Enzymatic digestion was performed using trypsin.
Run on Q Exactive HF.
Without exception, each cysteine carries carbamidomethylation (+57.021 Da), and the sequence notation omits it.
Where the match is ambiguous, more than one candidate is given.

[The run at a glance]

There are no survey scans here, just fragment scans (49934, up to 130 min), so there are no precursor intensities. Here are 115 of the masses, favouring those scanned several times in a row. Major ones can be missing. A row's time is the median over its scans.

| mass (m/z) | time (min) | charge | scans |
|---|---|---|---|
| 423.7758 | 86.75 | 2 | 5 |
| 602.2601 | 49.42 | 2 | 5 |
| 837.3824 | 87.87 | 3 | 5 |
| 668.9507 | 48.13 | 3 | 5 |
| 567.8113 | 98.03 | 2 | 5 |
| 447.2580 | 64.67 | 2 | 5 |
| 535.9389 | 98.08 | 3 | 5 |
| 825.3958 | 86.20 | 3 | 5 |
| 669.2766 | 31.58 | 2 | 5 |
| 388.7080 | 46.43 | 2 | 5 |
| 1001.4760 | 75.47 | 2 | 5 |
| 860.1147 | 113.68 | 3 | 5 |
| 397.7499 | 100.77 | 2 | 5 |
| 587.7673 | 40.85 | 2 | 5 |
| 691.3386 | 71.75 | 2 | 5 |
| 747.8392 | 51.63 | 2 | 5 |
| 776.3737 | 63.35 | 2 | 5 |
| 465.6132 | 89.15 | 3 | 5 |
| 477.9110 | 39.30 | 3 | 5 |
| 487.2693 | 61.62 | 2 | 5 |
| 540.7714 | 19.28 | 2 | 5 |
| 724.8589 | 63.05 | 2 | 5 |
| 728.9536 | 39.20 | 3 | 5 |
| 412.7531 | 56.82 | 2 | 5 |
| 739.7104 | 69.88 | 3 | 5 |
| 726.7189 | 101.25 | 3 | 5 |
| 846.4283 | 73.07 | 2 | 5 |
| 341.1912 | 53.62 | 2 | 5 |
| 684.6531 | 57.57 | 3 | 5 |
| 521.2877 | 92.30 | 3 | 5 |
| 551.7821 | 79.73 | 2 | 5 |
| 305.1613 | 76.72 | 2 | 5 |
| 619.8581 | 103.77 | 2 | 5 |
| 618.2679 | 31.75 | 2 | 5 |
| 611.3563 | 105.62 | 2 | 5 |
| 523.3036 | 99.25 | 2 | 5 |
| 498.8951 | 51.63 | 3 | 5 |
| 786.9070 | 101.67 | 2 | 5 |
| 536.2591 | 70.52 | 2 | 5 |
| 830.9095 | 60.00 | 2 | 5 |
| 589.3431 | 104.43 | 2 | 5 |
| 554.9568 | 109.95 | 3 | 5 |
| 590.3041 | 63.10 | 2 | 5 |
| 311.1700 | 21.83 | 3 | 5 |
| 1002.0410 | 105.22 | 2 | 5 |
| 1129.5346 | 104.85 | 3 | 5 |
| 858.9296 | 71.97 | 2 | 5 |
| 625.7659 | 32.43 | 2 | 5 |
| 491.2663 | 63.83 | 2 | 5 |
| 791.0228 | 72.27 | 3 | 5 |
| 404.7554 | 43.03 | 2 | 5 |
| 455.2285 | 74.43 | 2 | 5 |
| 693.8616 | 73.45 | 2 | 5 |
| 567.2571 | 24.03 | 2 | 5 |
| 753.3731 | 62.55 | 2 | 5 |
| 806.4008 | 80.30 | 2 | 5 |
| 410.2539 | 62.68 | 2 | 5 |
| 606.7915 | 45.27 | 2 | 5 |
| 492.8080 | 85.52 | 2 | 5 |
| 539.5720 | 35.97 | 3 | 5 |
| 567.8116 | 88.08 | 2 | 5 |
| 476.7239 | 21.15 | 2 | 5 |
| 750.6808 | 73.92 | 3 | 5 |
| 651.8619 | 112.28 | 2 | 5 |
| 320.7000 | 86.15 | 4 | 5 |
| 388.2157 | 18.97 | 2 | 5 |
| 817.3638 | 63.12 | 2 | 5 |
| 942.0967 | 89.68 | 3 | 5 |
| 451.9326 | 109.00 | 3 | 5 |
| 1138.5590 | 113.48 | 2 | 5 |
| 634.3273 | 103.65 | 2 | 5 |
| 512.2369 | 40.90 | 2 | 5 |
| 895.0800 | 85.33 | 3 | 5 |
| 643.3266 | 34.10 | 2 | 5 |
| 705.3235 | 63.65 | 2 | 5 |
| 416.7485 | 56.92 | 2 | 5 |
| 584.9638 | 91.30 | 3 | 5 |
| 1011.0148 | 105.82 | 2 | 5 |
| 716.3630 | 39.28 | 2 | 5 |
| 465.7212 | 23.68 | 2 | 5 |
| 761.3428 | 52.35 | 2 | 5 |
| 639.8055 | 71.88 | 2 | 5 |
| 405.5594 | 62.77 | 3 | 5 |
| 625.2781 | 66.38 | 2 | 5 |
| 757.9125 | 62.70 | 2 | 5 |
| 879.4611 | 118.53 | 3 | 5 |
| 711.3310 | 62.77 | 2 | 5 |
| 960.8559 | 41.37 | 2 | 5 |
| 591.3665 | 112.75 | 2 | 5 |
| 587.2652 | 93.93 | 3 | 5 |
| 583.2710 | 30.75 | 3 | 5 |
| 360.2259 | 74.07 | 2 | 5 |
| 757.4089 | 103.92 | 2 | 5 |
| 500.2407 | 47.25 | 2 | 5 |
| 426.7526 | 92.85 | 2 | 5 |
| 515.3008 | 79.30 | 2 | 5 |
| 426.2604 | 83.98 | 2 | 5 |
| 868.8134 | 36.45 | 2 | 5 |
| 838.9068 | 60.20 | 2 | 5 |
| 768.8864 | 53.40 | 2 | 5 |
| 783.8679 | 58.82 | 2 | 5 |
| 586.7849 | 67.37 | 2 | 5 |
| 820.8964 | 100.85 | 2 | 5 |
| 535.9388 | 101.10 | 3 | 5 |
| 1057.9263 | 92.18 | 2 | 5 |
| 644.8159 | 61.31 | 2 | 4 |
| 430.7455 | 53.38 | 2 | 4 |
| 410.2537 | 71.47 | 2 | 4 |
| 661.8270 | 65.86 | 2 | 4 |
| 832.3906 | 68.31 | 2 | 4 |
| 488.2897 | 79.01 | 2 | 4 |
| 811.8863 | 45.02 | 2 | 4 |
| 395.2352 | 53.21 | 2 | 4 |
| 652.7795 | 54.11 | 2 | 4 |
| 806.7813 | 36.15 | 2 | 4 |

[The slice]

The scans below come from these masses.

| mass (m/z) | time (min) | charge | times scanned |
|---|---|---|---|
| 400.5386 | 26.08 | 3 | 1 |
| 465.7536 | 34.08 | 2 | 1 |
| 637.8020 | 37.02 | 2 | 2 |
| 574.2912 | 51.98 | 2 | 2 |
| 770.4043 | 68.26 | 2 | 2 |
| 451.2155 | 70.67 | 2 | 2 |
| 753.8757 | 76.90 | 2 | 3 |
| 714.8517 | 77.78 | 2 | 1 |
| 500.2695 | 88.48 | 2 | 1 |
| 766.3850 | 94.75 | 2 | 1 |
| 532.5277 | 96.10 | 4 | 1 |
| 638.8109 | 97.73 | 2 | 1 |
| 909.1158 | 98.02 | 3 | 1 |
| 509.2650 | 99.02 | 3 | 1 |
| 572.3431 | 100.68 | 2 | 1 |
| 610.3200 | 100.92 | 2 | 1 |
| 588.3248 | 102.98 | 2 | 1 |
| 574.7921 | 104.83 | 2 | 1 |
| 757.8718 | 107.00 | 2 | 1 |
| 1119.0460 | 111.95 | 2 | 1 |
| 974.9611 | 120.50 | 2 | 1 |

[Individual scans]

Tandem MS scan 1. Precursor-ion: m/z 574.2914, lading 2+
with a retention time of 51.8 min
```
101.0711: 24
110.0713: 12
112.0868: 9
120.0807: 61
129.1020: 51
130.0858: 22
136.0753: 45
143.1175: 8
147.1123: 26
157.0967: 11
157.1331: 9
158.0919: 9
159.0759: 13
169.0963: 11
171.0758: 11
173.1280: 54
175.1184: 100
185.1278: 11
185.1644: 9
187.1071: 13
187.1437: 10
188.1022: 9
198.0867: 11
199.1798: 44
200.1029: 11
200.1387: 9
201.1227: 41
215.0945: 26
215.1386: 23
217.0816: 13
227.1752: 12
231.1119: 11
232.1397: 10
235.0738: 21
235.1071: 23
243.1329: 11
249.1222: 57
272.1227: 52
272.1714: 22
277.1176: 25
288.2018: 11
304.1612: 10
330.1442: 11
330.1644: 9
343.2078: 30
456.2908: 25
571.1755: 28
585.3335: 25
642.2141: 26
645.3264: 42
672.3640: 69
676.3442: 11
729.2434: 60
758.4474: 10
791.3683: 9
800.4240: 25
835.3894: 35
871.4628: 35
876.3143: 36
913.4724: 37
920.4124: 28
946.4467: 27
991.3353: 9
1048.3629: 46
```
Peptide candidates:
* EFAQSEIAPR (confident, 99%)
Marked peaks: imm. Q at 101.0711 | imm. R-NH3 at 112.0868 | imm. F at 120.0807 | y1-NH3+ at 158.0919 | y1+ at 175.1184 | a2+ at 249.1222 | y2+ at 272.1714 | b2+ at 277.1176 | b3-H2O+ at 330.1442 | internal-SEI at 330.1644 | y3+ at 343.2078 | y4+ at 456.2908 | y5+ at 585.3335 | y6+ at 672.3640 | y7+ at 800.4240 | y8+ at 871.4628

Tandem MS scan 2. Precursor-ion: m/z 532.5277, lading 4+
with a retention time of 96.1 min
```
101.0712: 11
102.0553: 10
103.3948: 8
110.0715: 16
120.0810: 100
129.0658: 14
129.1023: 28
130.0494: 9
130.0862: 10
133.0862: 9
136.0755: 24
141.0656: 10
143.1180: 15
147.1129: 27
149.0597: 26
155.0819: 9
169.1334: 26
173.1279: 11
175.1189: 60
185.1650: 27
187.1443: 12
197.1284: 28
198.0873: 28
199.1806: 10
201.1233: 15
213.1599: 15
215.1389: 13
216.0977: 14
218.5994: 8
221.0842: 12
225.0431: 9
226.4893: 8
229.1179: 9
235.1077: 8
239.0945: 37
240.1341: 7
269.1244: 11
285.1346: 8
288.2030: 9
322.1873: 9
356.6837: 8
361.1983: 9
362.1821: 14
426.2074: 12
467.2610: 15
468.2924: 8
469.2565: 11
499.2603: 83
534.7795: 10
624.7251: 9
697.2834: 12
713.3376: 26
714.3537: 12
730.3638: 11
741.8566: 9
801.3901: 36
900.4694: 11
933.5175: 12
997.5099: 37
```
Peptide candidates:
* QIHFFGLGASAPVAM[Oxidation]DALHK with an M+1 precursor (tentative, 50%)
* QIHFFGLGASAP[Oxidation]VAMDALHK with an M+1 precursor (tentative, 40%)
These differ only in where the modification sits.
Marked peaks for the leading candidate: a1+ at 101.0712 | imm. H at 110.0715 | imm. F at 120.0810 | y1-H2O+ at 129.1023 | y1-NH3+ at 130.0862 | y1+ at 147.1129 | internal-GAS-H2O at 198.0873 | internal-GAS at 216.0977 | internal-ALH at 322.1873 | b6-H2O++ at 356.6837 | b3-H2O+ at 361.1983 | b3-NH3+ at 362.1821 | y9-CH4SO++ at 467.2610 | y4+ at 468.2924 | y9++ at 499.2603 | y10++ at 534.7795 | b6-NH3+ at 713.3376 | b6+ at 730.3638 | y7+ at 801.3901 | b8+ at 900.4694 | y9-CH4SO+ at 933.5175 | y9+ at 997.5099

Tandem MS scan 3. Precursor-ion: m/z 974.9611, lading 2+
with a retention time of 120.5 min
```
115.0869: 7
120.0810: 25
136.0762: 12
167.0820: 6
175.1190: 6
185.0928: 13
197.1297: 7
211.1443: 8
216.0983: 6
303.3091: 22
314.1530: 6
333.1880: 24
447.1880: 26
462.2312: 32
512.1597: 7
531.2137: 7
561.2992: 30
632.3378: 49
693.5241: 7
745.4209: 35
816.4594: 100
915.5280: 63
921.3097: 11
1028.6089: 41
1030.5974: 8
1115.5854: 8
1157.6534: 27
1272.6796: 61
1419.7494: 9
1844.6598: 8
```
Peptide candidates:
* DDDPSFDELVALAVETGR (confident, 99%)
Marked peaks: imm. F at 120.0810 | internal-PS-H2O at 167.0820 | y1+ at 175.1190 | internal-PS at 185.0928 | y3+ at 333.1880 | internal-DPSF at 447.1880 | y4+ at 462.2312 | b5-H2O+ at 512.1597 | y5+ at 561.2992 | y6+ at 632.3378 | y7+ at 745.4209 | y8+ at 816.4594 | y9+ at 915.5280 | b8+ at 921.3097 | y10+ at 1028.6089 | y11+ at 1157.6534 | y12+ at 1272.6796 | y13+ at 1419.7494

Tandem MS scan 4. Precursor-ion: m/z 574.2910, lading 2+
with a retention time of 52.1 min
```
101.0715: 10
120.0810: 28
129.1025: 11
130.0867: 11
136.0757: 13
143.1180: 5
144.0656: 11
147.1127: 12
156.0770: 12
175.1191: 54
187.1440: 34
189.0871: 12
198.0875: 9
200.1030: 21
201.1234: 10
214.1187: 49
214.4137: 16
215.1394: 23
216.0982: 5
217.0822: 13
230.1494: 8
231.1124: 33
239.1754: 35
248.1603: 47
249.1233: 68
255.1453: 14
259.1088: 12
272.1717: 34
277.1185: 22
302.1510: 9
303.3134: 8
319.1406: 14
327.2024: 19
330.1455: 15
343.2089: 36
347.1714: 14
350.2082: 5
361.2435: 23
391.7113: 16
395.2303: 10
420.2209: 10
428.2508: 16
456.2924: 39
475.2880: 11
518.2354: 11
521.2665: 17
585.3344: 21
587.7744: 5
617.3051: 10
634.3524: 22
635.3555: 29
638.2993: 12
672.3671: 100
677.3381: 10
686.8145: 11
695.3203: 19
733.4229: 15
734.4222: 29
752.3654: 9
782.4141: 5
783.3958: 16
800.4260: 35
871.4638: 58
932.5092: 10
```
The same precursor as scan 1 and at about the same time. The peaks in common include that scan's y1+, y2+, y3+, y4+, y5+, y6+, y7+ and y8+.
Peptide candidates:
* EFAQSEIAPR (confident, 99%)
Marked peaks: imm. Q at 101.0715 | imm. F at 120.0810 | y1+ at 175.1191 | internal-SE-CO at 189.0871 | internal-QS-H2O at 198.0875 | internal-AQ at 200.1030 | internal-QS at 216.0982 | internal-SE at 217.0822 | a2+ at 249.1233 | y2-NH3+ at 255.1453 | b2-H2O+ at 259.1088 | y2+ at 272.1717 | b2+ at 277.1185 | b3-H2O+ at 330.1455 | y3+ at 343.2089 | internal-FAQ at 347.1714 | y7-H2O++ at 391.7113 | y4+ at 456.2924 | y5+ at 585.3344 | y6+ at 672.3671 | y7-H2O+ at 782.4141 | y7-NH3+ at 783.3958 | y7+ at 800.4260 | y8+ at 871.4638

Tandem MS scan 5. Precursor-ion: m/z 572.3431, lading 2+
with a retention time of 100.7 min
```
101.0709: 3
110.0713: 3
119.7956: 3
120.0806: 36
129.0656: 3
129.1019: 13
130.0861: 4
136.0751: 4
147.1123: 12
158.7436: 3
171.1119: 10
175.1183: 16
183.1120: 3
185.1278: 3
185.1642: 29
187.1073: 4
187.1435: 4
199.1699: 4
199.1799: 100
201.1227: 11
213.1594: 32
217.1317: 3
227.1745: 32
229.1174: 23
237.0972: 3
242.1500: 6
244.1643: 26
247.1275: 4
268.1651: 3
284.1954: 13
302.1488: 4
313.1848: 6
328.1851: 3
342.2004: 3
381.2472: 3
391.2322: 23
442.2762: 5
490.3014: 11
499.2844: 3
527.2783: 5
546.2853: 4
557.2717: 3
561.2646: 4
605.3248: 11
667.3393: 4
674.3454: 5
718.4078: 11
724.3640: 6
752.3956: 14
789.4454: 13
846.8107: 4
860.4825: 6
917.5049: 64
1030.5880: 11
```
Peptide candidates:
* LLGAAIDVFPK (confident, 99%)
Marked peaks: internal-GA-CO at 101.0709 | imm. F at 120.0806 | internal-GA at 129.0656 | y1-H2O+ at 129.1019 | y1-NH3+ at 130.0861 | y1+ at 147.1123 | internal-LG at 171.1119 | internal-AI at 185.1278 | a2+ at 199.1799 | internal-ID-CO at 201.1227 | b2+ at 227.1745 | internal-ID at 229.1174 | internal-LGA at 242.1500 | y2+ at 244.1643 | b3+ at 284.1954 | internal-LGAA at 313.1848 | internal-IDV at 328.1851 | y3+ at 391.2322 | y4+ at 490.3014 | y5+ at 605.3248 | y6+ at 718.4078 | y7+ at 789.4454 | y8+ at 860.4825 | y9+ at 917.5049 | y10+ at 1030.5880

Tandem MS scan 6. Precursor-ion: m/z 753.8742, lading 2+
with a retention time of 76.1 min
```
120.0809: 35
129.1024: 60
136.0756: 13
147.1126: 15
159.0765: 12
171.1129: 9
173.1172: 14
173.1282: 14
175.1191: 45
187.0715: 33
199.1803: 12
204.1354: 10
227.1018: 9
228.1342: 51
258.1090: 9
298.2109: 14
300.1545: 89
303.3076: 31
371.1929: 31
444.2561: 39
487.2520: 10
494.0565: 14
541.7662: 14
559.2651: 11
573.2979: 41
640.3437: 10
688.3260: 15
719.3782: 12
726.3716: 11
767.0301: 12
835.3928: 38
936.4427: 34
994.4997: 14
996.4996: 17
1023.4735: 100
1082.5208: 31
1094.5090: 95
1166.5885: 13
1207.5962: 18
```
Peptide candidates:
* GEIIASTFDEPATR (confident, 99%)
Marked peaks: imm. F at 120.0809 | a2+ at 159.0765 | y1+ at 175.1191 | b2+ at 187.0715 | internal-EP at 227.1018 | internal-IIA at 298.2109 | b3+ at 300.1545 | y4+ at 444.2561 | y5+ at 573.2979 | y6+ at 688.3260 | y7+ at 835.3928 | y8+ at 936.4427 | y9+ at 1023.4735 | y10+ at 1094.5090 | y11+ at 1207.5962

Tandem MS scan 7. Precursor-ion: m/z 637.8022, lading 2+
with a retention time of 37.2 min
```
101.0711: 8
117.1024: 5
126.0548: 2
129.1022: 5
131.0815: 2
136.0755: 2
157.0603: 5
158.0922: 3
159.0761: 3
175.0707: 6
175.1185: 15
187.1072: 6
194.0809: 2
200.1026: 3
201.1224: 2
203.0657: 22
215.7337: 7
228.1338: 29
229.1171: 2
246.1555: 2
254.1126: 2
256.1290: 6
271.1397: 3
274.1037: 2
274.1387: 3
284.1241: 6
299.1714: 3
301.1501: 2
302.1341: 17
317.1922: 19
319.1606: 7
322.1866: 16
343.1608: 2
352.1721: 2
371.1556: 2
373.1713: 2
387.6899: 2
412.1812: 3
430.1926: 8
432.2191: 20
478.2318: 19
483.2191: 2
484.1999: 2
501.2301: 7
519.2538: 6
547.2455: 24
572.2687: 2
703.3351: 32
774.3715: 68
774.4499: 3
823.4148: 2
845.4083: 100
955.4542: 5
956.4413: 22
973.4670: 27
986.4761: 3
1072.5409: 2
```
Peptide candidates:
* SDVQAAK[Formyl]DDAAR (fairly confident, 90%)
Marked peaks: imm. Q at 101.0711 | y1-NH3+ at 158.0922 | a2+ at 175.0707 | y1+ at 175.1185 | internal-QA at 200.1026 | b2+ at 203.0657 | internal-VQ at 228.1338 | y2+ at 246.1555 | internal-QAA at 271.1397 | a3+ at 274.1387 | b3-H2O+ at 284.1241 | internal-VQA at 299.1714 | b3+ at 302.1341 | y3+ at 317.1922 | internal-DVQ at 343.1608 | y6++ at 352.1721 | y7++ at 387.6899 | b4-H2O+ at 412.1812 | b4+ at 430.1926 | y4+ at 432.2191 | y9-H2O++ at 478.2318 | b5-H2O+ at 483.2191 | b5-NH3+ at 484.1999 | b5+ at 501.2301 | y5+ at 547.2455 | b6+ at 572.2687 | y6+ at 703.3351 | y7+ at 774.3715 | y8+ at 845.4083 | y9-H2O+ at 955.4542 | y9-NH3+ at 956.4413 | y9+ at 973.4670 | y10+ at 1072.5409

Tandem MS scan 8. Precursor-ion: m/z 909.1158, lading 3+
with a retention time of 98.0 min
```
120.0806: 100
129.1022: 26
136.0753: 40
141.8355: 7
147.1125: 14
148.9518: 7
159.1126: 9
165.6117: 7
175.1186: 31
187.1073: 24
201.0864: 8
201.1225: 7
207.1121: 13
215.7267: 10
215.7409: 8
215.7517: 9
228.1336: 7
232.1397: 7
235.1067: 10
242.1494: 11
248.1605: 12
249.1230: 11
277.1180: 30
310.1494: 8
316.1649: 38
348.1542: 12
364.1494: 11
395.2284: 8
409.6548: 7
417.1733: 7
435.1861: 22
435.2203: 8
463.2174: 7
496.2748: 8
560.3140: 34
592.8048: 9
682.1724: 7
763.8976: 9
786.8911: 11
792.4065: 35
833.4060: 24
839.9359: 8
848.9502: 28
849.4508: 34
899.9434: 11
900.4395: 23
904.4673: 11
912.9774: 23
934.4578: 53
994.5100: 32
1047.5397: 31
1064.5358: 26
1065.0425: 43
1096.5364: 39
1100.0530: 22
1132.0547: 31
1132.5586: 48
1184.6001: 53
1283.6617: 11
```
Peptide candidates:
* VSFEAGM[Oxidation]YQLGGSVVHLTTGDSQLGR (confident, 99%)
Marked peaks: imm. F at 120.0806 | imm. Y at 136.0753 | a2+ at 159.1126 | y1+ at 175.1186 | b2+ at 187.1073 | internal-EA at 201.0864 | internal-SF-CO at 207.1121 | internal-LGG at 228.1336 | y2+ at 232.1397 | internal-SF at 235.1067 | internal-QL at 242.1494 | internal-FE-CO at 249.1230 | internal-FE at 277.1180 | b3-H2O+ at 316.1649 | internal-FEA at 348.1542 | internal-SFE at 364.1494 | internal-SFEA at 435.1861 | a4+ at 435.2203 | b4+ at 463.2174 | y5+ at 560.3140 | y11++ at 592.8048 | y15++ at 763.8976 | y16++ at 792.4065 | y8+ at 833.4060 | y17++ at 848.9502 | y17++ isotope at 849.4508 | y18-NH3++ at 904.4673 | y18++ at 912.9774 | y9+ at 934.4578 | y19++ at 994.5100 | y10+ at 1047.5397 | y21-CH4SO++ at 1064.5358 | y21-CH4SO++ isotope at 1065.0425 | y21++ at 1096.5364 | y22-CH4SO++ at 1100.0530 | y22++ at 1132.0547 | y22++ isotope at 1132.5586 | y11+ at 1184.6001 | y12+ at 1283.6617

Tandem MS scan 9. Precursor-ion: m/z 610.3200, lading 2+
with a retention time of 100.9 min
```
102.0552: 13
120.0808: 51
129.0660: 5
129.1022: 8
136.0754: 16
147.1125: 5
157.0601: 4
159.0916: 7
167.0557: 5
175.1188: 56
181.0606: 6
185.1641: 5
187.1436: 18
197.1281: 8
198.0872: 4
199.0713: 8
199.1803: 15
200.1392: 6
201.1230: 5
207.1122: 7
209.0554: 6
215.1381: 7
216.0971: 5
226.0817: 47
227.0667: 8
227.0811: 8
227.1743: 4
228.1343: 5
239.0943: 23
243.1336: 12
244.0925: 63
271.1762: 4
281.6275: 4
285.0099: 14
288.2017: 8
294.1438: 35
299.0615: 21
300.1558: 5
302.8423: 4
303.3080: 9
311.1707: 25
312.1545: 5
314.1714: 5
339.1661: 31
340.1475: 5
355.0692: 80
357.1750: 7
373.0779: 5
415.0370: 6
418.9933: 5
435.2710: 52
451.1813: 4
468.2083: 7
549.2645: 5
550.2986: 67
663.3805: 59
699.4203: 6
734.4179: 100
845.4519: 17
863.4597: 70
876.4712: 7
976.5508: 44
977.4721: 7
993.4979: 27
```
Peptide candidates:
* ENLEAIDFLR (confident, 99%)
Marked peaks: a1+ at 102.0552 | imm. F at 120.0808 | y1+ at 175.1188 | internal-NL-CO at 200.1392 | internal-LE-CO at 215.1381 | a2+ at 216.0971 | b2-H2O+ at 226.0817 | b2-NH3+ at 227.0667 | internal-NL at 228.1343 | internal-LE at 243.1336 | b2+ at 244.0925 | y2-NH3+ at 271.1762 | y2+ at 288.2017 | internal-AID at 300.1558 | internal-LEA at 314.1714 | b3-H2O+ at 339.1661 | b3-NH3+ at 340.1475 | b3+ at 357.1750 | y3+ at 435.2710 | b4-H2O+ at 468.2083 | y4+ at 550.2986 | y5+ at 663.3805 | y6+ at 734.4179 | y7-H2O+ at 845.4519 | y7+ at 863.4597 | y8+ at 976.5508

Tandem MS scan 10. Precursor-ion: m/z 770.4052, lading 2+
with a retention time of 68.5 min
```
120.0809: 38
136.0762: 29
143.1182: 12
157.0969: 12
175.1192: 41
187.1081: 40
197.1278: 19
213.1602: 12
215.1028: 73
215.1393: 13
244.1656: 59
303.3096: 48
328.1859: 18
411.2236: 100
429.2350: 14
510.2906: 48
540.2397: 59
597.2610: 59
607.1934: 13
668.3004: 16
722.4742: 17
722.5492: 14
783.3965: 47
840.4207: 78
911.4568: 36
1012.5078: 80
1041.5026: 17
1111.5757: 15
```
Peptide candidates:
* DVITVTAGPGNVGDPK (confident, 99%)
Marked peaks: internal-VG at 157.0969 | a2+ at 187.1081 | internal-IT-H2O at 197.1278 | internal-VI at 213.1602 | b2+ at 215.1028 | internal-IT at 215.1393 | y2+ at 244.1656 | b3+ at 328.1859 | b4-H2O+ at 411.2236 | b4+ at 429.2350 | b5-H2O+ at 510.2906 | internal-PGNVGD at 540.2397 | y8+ at 783.3965 | y9+ at 840.4207 | y10+ at 911.4568 | y11+ at 1012.5078 | y12+ at 1111.5757

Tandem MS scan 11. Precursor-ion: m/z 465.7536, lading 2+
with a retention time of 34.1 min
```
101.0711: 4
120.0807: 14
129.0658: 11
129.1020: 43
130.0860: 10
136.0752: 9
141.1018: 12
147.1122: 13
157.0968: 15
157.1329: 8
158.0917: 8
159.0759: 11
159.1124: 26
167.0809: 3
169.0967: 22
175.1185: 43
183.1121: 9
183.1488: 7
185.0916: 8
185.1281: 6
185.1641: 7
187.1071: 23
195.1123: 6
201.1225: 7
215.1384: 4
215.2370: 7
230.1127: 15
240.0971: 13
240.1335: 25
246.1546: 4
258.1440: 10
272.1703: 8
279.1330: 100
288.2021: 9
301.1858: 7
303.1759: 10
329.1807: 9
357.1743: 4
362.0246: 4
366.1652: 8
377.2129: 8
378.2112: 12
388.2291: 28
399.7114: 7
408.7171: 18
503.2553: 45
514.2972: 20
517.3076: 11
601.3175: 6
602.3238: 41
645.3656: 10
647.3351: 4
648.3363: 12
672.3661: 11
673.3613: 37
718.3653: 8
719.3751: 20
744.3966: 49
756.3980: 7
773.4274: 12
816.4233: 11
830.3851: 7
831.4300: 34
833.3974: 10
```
Peptide candidates:
* VSAAVDAAAR (confident, 99%)
Marked peaks: y1-NH3+ at 158.0917 | internal-SA at 159.0759 | a2+ at 159.1124 | b2-H2O+ at 169.0967 | y1+ at 175.1185 | b2+ at 187.1071 | internal-SAA at 230.1127 | b3-H2O+ at 240.1335 | y2+ at 246.1546 | b3+ at 258.1440 | a4+ at 301.1858 | b4+ at 329.1807 | internal-AAVD at 357.1743 | y4+ at 388.2291 | y5+ at 503.2553 | y6+ at 602.3238 | y7+ at 673.3613 | y8+ at 744.3966 | y9+ at 831.4300

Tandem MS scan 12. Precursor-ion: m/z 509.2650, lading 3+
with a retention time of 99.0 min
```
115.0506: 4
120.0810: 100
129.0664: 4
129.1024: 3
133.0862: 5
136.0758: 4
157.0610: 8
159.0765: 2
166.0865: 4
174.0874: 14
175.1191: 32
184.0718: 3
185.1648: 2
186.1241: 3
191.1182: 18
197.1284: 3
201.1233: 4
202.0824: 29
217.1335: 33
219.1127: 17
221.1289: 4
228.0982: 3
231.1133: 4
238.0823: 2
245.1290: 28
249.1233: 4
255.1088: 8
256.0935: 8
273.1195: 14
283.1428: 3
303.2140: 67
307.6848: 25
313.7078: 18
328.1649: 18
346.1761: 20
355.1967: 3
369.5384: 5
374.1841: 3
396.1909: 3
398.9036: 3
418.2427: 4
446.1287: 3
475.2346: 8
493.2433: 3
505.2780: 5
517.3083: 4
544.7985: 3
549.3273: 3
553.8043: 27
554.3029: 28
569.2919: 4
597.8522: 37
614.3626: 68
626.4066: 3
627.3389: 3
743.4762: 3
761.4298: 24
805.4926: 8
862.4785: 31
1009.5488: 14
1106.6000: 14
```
Peptide candidates:
* NSAFPFTFPVDKR (leaning, 75%)
Marked peaks: imm. F at 120.0810 | internal-SA at 159.0765 | a2+ at 174.0874 | y1+ at 175.1191 | b2-H2O+ at 184.0718 | internal-AF-CO at 191.1182 | internal-PV at 197.1284 | b2+ at 202.0824 | internal-FP-CO at 217.1335 | internal-AF at 219.1127 | internal-FT-CO at 221.1289 | internal-FT-H2O at 231.1133 | internal-FP at 245.1290 | internal-FT at 249.1233 | b3-H2O+ at 255.1088 | b3-NH3+ at 256.0935 | b3+ at 273.1195 | y2+ at 303.2140 | y5++ at 307.6848 | internal-PFT-H2O at 328.1649 | internal-PFT at 346.1761 | internal-FTF at 396.1909 | y3+ at 418.2427 | internal-FPFT at 493.2433 | y8++ at 505.2780 | y4+ at 517.3083 | y9-H2O++ at 544.7985 | y9++ at 553.8043 | y9++ isotope at 554.3029 | y5+ at 614.3626 | y10++ at 627.3389 | y6+ at 761.4298 | y7+ at 862.4785 | y8+ at 1009.5488 | y9+ at 1106.6000

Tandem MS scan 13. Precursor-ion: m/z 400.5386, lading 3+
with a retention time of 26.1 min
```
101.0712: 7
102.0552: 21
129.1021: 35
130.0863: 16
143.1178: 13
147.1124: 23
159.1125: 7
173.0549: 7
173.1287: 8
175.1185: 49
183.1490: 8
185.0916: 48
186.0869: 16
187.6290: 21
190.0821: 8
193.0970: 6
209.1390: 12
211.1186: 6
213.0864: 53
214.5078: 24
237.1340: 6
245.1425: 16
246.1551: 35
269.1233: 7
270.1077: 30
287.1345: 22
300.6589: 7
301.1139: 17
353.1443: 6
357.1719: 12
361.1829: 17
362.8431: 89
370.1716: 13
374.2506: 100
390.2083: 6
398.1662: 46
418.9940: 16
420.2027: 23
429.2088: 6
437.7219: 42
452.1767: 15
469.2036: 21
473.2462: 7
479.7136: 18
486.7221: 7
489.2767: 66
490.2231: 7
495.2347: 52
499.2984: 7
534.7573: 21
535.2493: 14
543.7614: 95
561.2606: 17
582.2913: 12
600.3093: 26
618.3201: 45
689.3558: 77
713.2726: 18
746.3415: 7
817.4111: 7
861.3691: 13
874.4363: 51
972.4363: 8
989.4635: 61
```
Peptide candidates:
* IPDGQAEDARK (confident, 99%)
Marked peaks: imm. Q at 101.0712 | imm. E at 102.0552 | y1-H2O+ at 129.1021 | y1-NH3+ at 130.0863 | y1+ at 147.1124 | internal-DG at 173.0549 | a2+ at 183.1490 | internal-PD-CO at 185.0916 | internal-GQ at 186.0869 | y3++ at 187.6290 | internal-PD at 213.0864 | y4++ at 245.1425 | internal-PDG at 270.1077 | y5-H2O++ at 300.6589 | internal-DGQ at 301.1139 | y10+++ at 362.8431 | y3+ at 374.2506 | internal-PDGQ at 398.1662 | y8-NH3++ at 429.2088 | y8++ at 437.7219 | internal-PDGQA at 469.2036 | y9-NH3++ at 486.7221 | y4+ at 489.2767 | y9++ at 495.2347 | y10-H2O++ at 534.7573 | y10-NH3++ at 535.2493 | y10++ at 543.7614 | b6+ at 582.2913 | y5-H2O+ at 600.3093 | y5+ at 618.3201 | y6+ at 689.3558 | y7+ at 817.4111 | y8+ at 874.4363 | y9-NH3+ at 972.4363 | y9+ at 989.4635

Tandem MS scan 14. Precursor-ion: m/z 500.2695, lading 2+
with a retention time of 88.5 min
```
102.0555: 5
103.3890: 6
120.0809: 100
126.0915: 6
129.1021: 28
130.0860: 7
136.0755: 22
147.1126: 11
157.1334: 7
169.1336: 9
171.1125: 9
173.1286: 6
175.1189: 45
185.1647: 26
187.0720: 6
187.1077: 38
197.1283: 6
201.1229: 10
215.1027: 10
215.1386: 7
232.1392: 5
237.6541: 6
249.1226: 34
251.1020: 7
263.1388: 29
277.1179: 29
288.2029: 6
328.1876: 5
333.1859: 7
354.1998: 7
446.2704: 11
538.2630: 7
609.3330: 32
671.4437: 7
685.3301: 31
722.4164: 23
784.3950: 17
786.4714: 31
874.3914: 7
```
Peptide candidates:
* FELYITGR with an M+1 precursor (confident, 99%)
Marked peaks: imm. E at 102.0555 | imm. F at 120.0809 | imm. Y at 136.0755 | y1+ at 175.1189 | internal-IT-H2O at 197.1283 | internal-IT at 215.1386 | y2+ at 232.1392 | a2+ at 249.1226 | b2+ at 277.1179 | y3+ at 333.1859 | y4+ at 446.2704 | y5+ at 609.3330 | y6+ at 722.4164

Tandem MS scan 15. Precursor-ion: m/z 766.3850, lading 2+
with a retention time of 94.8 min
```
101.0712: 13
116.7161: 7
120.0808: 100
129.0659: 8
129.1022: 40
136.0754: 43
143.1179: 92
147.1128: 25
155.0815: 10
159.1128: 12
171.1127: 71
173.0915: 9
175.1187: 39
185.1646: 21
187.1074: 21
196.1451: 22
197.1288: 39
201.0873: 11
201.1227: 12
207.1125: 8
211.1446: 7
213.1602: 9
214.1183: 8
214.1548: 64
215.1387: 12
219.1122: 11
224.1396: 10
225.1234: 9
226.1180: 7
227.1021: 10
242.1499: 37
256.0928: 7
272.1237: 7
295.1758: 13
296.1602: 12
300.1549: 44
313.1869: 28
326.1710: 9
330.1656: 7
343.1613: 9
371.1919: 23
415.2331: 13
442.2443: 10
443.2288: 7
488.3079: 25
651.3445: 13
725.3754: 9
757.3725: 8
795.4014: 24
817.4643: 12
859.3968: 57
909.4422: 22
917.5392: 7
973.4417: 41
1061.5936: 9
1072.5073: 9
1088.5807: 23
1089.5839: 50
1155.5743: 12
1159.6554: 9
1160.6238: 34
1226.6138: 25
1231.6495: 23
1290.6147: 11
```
Peptide candidates:
* QIAFVNPSYM[Oxidation]AFK (confident, 99%)
Marked peaks: a1+ at 101.0712 | imm. F at 120.0808 | y1-H2O+ at 129.1022 | imm. Y at 136.0754 | y1+ at 147.1128 | a2+ at 214.1548 | b2-H2O+ at 224.1396 | b2-NH3+ at 225.1234 | b2+ at 242.1499 | b3-H2O+ at 295.1758 | b3-NH3+ at 296.1602 | b3+ at 313.1869 | b4-H2O+ at 442.2443 | b4-NH3+ at 443.2288 | precursor-H2O++ at 757.3725 | y7-CH4SO+ at 795.4014 | y7+ at 859.3968 | y8-CH4SO+ at 909.4422 | y8+ at 973.4417 | y9+ at 1072.5073 | y10-CH4SO+ at 1155.5743 | y11-CH4SO+ at 1226.6138 | y11+ at 1290.6147

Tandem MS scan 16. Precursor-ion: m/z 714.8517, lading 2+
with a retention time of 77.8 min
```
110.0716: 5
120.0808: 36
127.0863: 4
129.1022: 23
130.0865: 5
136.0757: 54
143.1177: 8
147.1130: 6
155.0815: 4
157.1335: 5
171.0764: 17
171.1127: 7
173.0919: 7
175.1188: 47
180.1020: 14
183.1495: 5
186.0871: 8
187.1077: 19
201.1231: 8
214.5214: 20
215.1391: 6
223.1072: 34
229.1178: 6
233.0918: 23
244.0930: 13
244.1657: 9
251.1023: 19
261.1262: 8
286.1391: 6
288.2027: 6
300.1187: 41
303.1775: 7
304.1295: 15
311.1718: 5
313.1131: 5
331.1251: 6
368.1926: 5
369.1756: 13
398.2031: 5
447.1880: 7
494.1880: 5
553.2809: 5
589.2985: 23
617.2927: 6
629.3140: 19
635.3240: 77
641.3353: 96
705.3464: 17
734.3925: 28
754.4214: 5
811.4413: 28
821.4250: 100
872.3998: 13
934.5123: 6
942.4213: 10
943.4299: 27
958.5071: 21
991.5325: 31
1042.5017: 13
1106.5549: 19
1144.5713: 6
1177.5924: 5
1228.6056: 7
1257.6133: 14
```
Peptide candidates:
* YSADGISVGGAFQR with an M+1 precursor (confident, 99%)
Marked peaks: imm. F at 120.0808 | imm. Y at 136.0757 | internal-GI-CO at 143.1177 | internal-GI at 171.1127 | y1+ at 175.1188 | internal-GGA at 186.0871 | internal-SV at 187.1077 | internal-IS at 201.1231 | a2+ at 223.1072 | b2-H2O+ at 233.0918 | internal-ADG at 244.0930 | b2+ at 251.1023 | internal-DGI at 286.1391 | y2+ at 303.1775 | b3-H2O+ at 304.1295 | internal-SADG at 331.1251 | b5+ at 494.1880 | y12++ at 589.2985 | y6+ at 635.3240 | precursor-H2O++ at 705.3464 | y7+ at 734.3925 | y8+ at 821.4250 | y9+ at 934.5123 | y10+ at 991.5325 | y11+ at 1106.5549 | y12+ at 1177.5924

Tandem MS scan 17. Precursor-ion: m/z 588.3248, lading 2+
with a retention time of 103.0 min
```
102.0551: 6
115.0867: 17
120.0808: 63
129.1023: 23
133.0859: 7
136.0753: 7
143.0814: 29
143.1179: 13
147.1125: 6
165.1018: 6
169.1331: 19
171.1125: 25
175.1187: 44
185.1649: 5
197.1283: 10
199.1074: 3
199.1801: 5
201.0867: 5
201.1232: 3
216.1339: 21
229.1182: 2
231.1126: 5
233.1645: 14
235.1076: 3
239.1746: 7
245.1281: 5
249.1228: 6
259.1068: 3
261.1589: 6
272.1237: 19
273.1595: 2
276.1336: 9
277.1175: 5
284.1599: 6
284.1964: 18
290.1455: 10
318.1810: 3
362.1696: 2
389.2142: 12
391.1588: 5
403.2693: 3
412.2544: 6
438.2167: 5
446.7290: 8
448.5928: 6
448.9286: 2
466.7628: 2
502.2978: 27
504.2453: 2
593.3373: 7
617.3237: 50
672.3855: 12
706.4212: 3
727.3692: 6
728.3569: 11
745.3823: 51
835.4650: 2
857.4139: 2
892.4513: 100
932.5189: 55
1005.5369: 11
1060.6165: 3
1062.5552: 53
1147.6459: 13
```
Peptide candidates:
* IGIFQDLVDR (confident, 99%)
Marked peaks: imm. F at 120.0808 | a2+ at 143.1179 | b2+ at 171.1125 | y1+ at 175.1187 | internal-DL-CO at 201.1232 | internal-DL at 229.1182 | internal-IF-CO at 233.1645 | internal-IF at 261.1589 | internal-FQ at 276.1336 | b3+ at 284.1964 | y2+ at 290.1455 | internal-GIF at 318.1810 | y3+ at 389.2142 | internal-FQD at 391.1588 | y7-NH3++ at 438.2167 | y7++ at 446.7290 | y4+ at 502.2978 | internal-IFQD at 504.2453 | y5+ at 617.3237 | y6-H2O+ at 727.3692 | y6-NH3+ at 728.3569 | y6+ at 745.3823 | y7+ at 892.4513 | y8+ at 1005.5369 | y9+ at 1062.5552

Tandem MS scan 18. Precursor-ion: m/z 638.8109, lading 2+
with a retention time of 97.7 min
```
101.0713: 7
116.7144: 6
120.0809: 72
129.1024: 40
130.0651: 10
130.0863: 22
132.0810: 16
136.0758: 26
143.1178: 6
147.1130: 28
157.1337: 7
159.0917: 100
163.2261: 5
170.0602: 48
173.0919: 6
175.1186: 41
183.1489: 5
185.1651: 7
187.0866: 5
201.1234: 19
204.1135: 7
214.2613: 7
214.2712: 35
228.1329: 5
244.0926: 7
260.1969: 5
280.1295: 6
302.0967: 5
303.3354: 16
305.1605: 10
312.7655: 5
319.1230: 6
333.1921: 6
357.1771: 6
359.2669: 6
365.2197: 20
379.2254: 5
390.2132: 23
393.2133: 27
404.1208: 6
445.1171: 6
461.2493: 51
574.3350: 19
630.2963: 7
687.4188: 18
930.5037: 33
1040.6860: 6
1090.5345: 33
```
Peptide candidates:
* WCDQLIAGWK (confident, 99%)
Marked peaks: imm. Q at 101.0713 | y1-H2O+ at 129.1024 | y1-NH3+ at 130.0863 | y1+ at 147.1130 | imm. W at 159.0917 | internal-DQ at 244.0926 | a2+ at 319.1230 | y2+ at 333.1921 | internal-DQL at 357.1771 | y3+ at 390.2132 | internal-CDQ at 404.1208 | y4+ at 461.2493 | y5+ at 574.3350 | precursor-NH3++ at 630.2963 | y6+ at 687.4188 | y8+ at 930.5037 | y9+ at 1090.5345

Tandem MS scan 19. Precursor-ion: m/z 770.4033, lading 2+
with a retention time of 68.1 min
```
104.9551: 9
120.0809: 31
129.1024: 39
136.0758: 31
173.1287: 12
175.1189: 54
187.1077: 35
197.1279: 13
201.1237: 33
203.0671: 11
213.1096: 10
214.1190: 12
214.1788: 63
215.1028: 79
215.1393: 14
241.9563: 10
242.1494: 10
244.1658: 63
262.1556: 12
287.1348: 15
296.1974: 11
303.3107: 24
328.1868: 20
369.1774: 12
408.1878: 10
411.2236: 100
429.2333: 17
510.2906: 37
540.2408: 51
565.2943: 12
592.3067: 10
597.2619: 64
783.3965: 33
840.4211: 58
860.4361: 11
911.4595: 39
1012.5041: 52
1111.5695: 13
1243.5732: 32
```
The same precursor as scan 10 and at about the same time. Recurring here: that scan's b3+, b4+, y2+, y8+, y9+, y10+, y11+ and y12+.
Peptide candidates:
* DVITVTAGPGNVGDPK (confident, 99%)
Marked peaks: y1-H2O+ at 129.1024 | internal-TV-CO at 173.1287 | a2+ at 187.1077 | internal-IT-H2O at 197.1279 | internal-TV at 201.1237 | internal-NV at 214.1190 | b2+ at 215.1028 | internal-IT at 215.1393 | y2+ at 244.1658 | b3+ at 328.1868 | internal-VGDP at 369.1774 | b4-H2O+ at 411.2236 | b4+ at 429.2333 | b5-H2O+ at 510.2906 | internal-PGNVGD at 540.2408 | y8+ at 783.3965 | y9+ at 840.4211 | y10+ at 911.4595 | y11+ at 1012.5041 | y12+ at 1111.5695

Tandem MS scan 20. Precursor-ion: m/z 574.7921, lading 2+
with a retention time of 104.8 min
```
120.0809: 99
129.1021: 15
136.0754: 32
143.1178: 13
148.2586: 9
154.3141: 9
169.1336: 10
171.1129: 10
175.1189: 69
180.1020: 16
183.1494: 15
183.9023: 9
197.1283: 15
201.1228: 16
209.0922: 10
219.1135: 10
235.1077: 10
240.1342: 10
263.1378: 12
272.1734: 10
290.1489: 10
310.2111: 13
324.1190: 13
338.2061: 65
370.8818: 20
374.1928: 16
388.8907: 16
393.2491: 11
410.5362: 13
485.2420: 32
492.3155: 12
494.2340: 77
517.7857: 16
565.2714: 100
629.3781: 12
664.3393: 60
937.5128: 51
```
Peptide candidates:
* [Gln->pyro-Glu]-QLLM[Oxidation]VAGFDR (confident, 99%)
Marked peaks: imm. F at 120.0809 | internal-VA-CO at 143.1178 | internal-VA at 171.1129 | y1+ at 175.1189 | a2+ at 197.1283 | y2+ at 290.1489 | a3+ at 310.2111 | b3+ at 338.2061 | b4+ at 485.2420 | y4+ at 494.2340 | y5+ at 565.2714 | y6+ at 664.3393

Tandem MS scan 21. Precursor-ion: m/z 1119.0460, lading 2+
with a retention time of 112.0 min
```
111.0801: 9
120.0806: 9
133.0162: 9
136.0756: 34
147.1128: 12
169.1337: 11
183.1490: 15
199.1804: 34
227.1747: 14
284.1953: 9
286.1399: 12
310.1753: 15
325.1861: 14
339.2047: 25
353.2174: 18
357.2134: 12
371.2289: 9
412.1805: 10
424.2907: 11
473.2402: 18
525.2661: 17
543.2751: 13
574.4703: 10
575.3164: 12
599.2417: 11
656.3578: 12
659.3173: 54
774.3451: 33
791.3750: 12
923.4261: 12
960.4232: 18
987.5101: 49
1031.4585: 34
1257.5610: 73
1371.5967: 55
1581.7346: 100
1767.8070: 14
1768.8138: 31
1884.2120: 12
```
Peptide candidates:
* LLGSVGEPINPEAWDWYYK (confident, 99%)
Marked peaks: imm. Y at 136.0756 | y1+ at 147.1128 | a2+ at 199.1804 | b2+ at 227.1747 | b3+ at 284.1953 | internal-VGE at 286.1399 | y2+ at 310.1753 | internal-PIN at 325.1861 | b4-H2O+ at 353.2174 | internal-LGSV at 357.2134 | b4+ at 371.2289 | internal-NPEA at 412.1805 | y3+ at 473.2402 | internal-PEAWD at 599.2417 | b7+ at 656.3578 | y4+ at 659.3173 | y5+ at 774.3451 | y12++ at 791.3750 | y6+ at 960.4232 | y7+ at 1031.4585 | y9+ at 1257.5610 | y10+ at 1371.5967 | y12+ at 1581.7346 | y14+ at 1767.8070

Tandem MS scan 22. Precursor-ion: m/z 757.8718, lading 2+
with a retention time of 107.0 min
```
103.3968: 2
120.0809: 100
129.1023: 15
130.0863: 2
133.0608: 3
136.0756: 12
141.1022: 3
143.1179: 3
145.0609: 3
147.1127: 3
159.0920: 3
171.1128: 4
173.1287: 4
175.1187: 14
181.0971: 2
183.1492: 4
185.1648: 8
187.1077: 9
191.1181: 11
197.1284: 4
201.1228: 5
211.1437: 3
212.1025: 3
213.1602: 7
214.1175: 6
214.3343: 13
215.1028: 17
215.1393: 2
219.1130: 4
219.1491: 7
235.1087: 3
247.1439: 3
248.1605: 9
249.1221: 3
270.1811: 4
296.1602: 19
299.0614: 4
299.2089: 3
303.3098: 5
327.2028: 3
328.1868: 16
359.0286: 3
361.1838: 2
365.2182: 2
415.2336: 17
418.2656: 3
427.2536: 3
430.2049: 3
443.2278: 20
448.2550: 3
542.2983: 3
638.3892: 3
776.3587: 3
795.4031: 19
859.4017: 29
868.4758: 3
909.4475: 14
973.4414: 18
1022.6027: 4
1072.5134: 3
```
Against scan 15, the neutral mass is about 17.03 Da lighter. Recurring here: that scan's y1+, y7+, y8+ and y9+. Moved by the same mass: scan 15's b3+ to 296.1602.
Peptide candidates:
* [Gln->pyro-Glu]-QIAFVNPSYM[Oxidation]AFK (confident, 99%)
Marked peaks: imm. F at 120.0809 | y1-H2O+ at 129.1023 | y1-NH3+ at 130.0863 | imm. Y at 136.0756 | y1+ at 147.1127 | internal-AF-CO at 191.1181 | a2+ at 197.1284 | internal-NP at 212.1025 | internal-VN at 214.1175 | internal-AF at 219.1130 | internal-FV-CO at 219.1491 | internal-FV at 247.1439 | b3+ at 296.1602 | internal-FVN at 361.1838 | y3+ at 365.2182 | a4+ at 415.2336 | y7++ at 430.2049 | b4+ at 443.2278 | y4-CH4SO+ at 448.2550 | b5+ at 542.2983 | y7-CH4SO+ at 795.4031 | y7+ at 859.4017 | y8-CH4SO+ at 909.4475 | y8+ at 973.4414 | y9+ at 1072.5134

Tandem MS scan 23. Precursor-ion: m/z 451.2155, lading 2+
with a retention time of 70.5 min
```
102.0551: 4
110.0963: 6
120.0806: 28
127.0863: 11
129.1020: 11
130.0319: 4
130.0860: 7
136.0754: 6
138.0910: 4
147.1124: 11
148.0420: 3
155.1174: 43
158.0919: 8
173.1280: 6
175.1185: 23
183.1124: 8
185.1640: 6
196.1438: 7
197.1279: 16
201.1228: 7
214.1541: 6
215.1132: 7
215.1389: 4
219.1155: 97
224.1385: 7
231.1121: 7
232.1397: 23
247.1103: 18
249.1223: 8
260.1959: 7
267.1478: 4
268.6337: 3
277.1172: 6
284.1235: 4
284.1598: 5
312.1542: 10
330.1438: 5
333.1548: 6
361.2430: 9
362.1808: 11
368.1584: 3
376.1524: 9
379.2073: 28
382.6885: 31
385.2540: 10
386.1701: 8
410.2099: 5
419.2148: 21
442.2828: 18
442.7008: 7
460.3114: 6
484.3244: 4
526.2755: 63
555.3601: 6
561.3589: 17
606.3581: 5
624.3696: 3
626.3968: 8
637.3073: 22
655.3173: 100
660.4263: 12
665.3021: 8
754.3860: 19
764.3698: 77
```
Peptide candidates:
* M[Oxidation]VEFFGR (confident, 99%)
Marked peaks: imm. E at 102.0551 | imm. F at 120.0806 | y1-NH3+ at 158.0919 | y1+ at 175.1185 | b2-CH4SO+ at 183.1124 | y2-NH3+ at 215.1132 | a2+ at 219.1155 | y2+ at 232.1397 | b2+ at 247.1103 | internal-EF-CO at 249.1223 | internal-EF at 277.1172 | b3-CH4SO+ at 312.1542 | y3-NH3+ at 362.1808 | b3+ at 376.1524 | y3+ at 379.2073 | precursor-CH4SO++ at 419.2148 | precursor-NH3++ at 442.7008 | y4+ at 526.2755 | y5-H2O+ at 637.3073 | y5+ at 655.3173 | y6+ at 754.3860

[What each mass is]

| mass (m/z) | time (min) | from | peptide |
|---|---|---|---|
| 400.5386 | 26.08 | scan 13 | IPDGQAEDARK |
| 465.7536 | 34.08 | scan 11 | VSAAVDAAAR |
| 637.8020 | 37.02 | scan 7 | SDVQAAK[Formyl]DDAAR |
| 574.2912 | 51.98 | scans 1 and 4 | EFAQSEIAPR |
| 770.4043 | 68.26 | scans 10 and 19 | DVITVTAGPGNVGDPK |
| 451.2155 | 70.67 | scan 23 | M[Oxidation]VEFFGR |
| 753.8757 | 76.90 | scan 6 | GEIIASTFDEPATR |
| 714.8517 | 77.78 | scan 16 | YSADGISVGGAFQR with an M+1 precursor |
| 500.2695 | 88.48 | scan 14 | FELYITGR with an M+1 precursor |
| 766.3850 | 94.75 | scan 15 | QIAFVNPSYM[Oxidation]AFK |
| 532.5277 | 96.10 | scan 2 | QIHFFGLGASAPVAM[Oxidation]DALHK with an M+1 precursor (site uncertain) |
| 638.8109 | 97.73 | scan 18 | WCDQLIAGWK |
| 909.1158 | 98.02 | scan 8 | VSFEAGM[Oxidation]YQLGGSVVHLTTGDSQLGR |
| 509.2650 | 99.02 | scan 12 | NSAFPFTFPVDKR (uncertain) |
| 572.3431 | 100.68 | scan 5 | LLGAAIDVFPK |
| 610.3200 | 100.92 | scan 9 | ENLEAIDFLR |
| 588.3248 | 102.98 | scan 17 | IGIFQDLVDR |
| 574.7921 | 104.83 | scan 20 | [Gln->pyro-Glu]-QLLM[Oxidation]VAGFDR |
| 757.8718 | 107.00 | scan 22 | [Gln->pyro-Glu]-QIAFVNPSYM[Oxidation]AFK |
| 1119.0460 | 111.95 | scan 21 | LLGSVGEPINPEAWDWYYK |
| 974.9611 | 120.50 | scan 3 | DDDPSFDELVALAVETGR |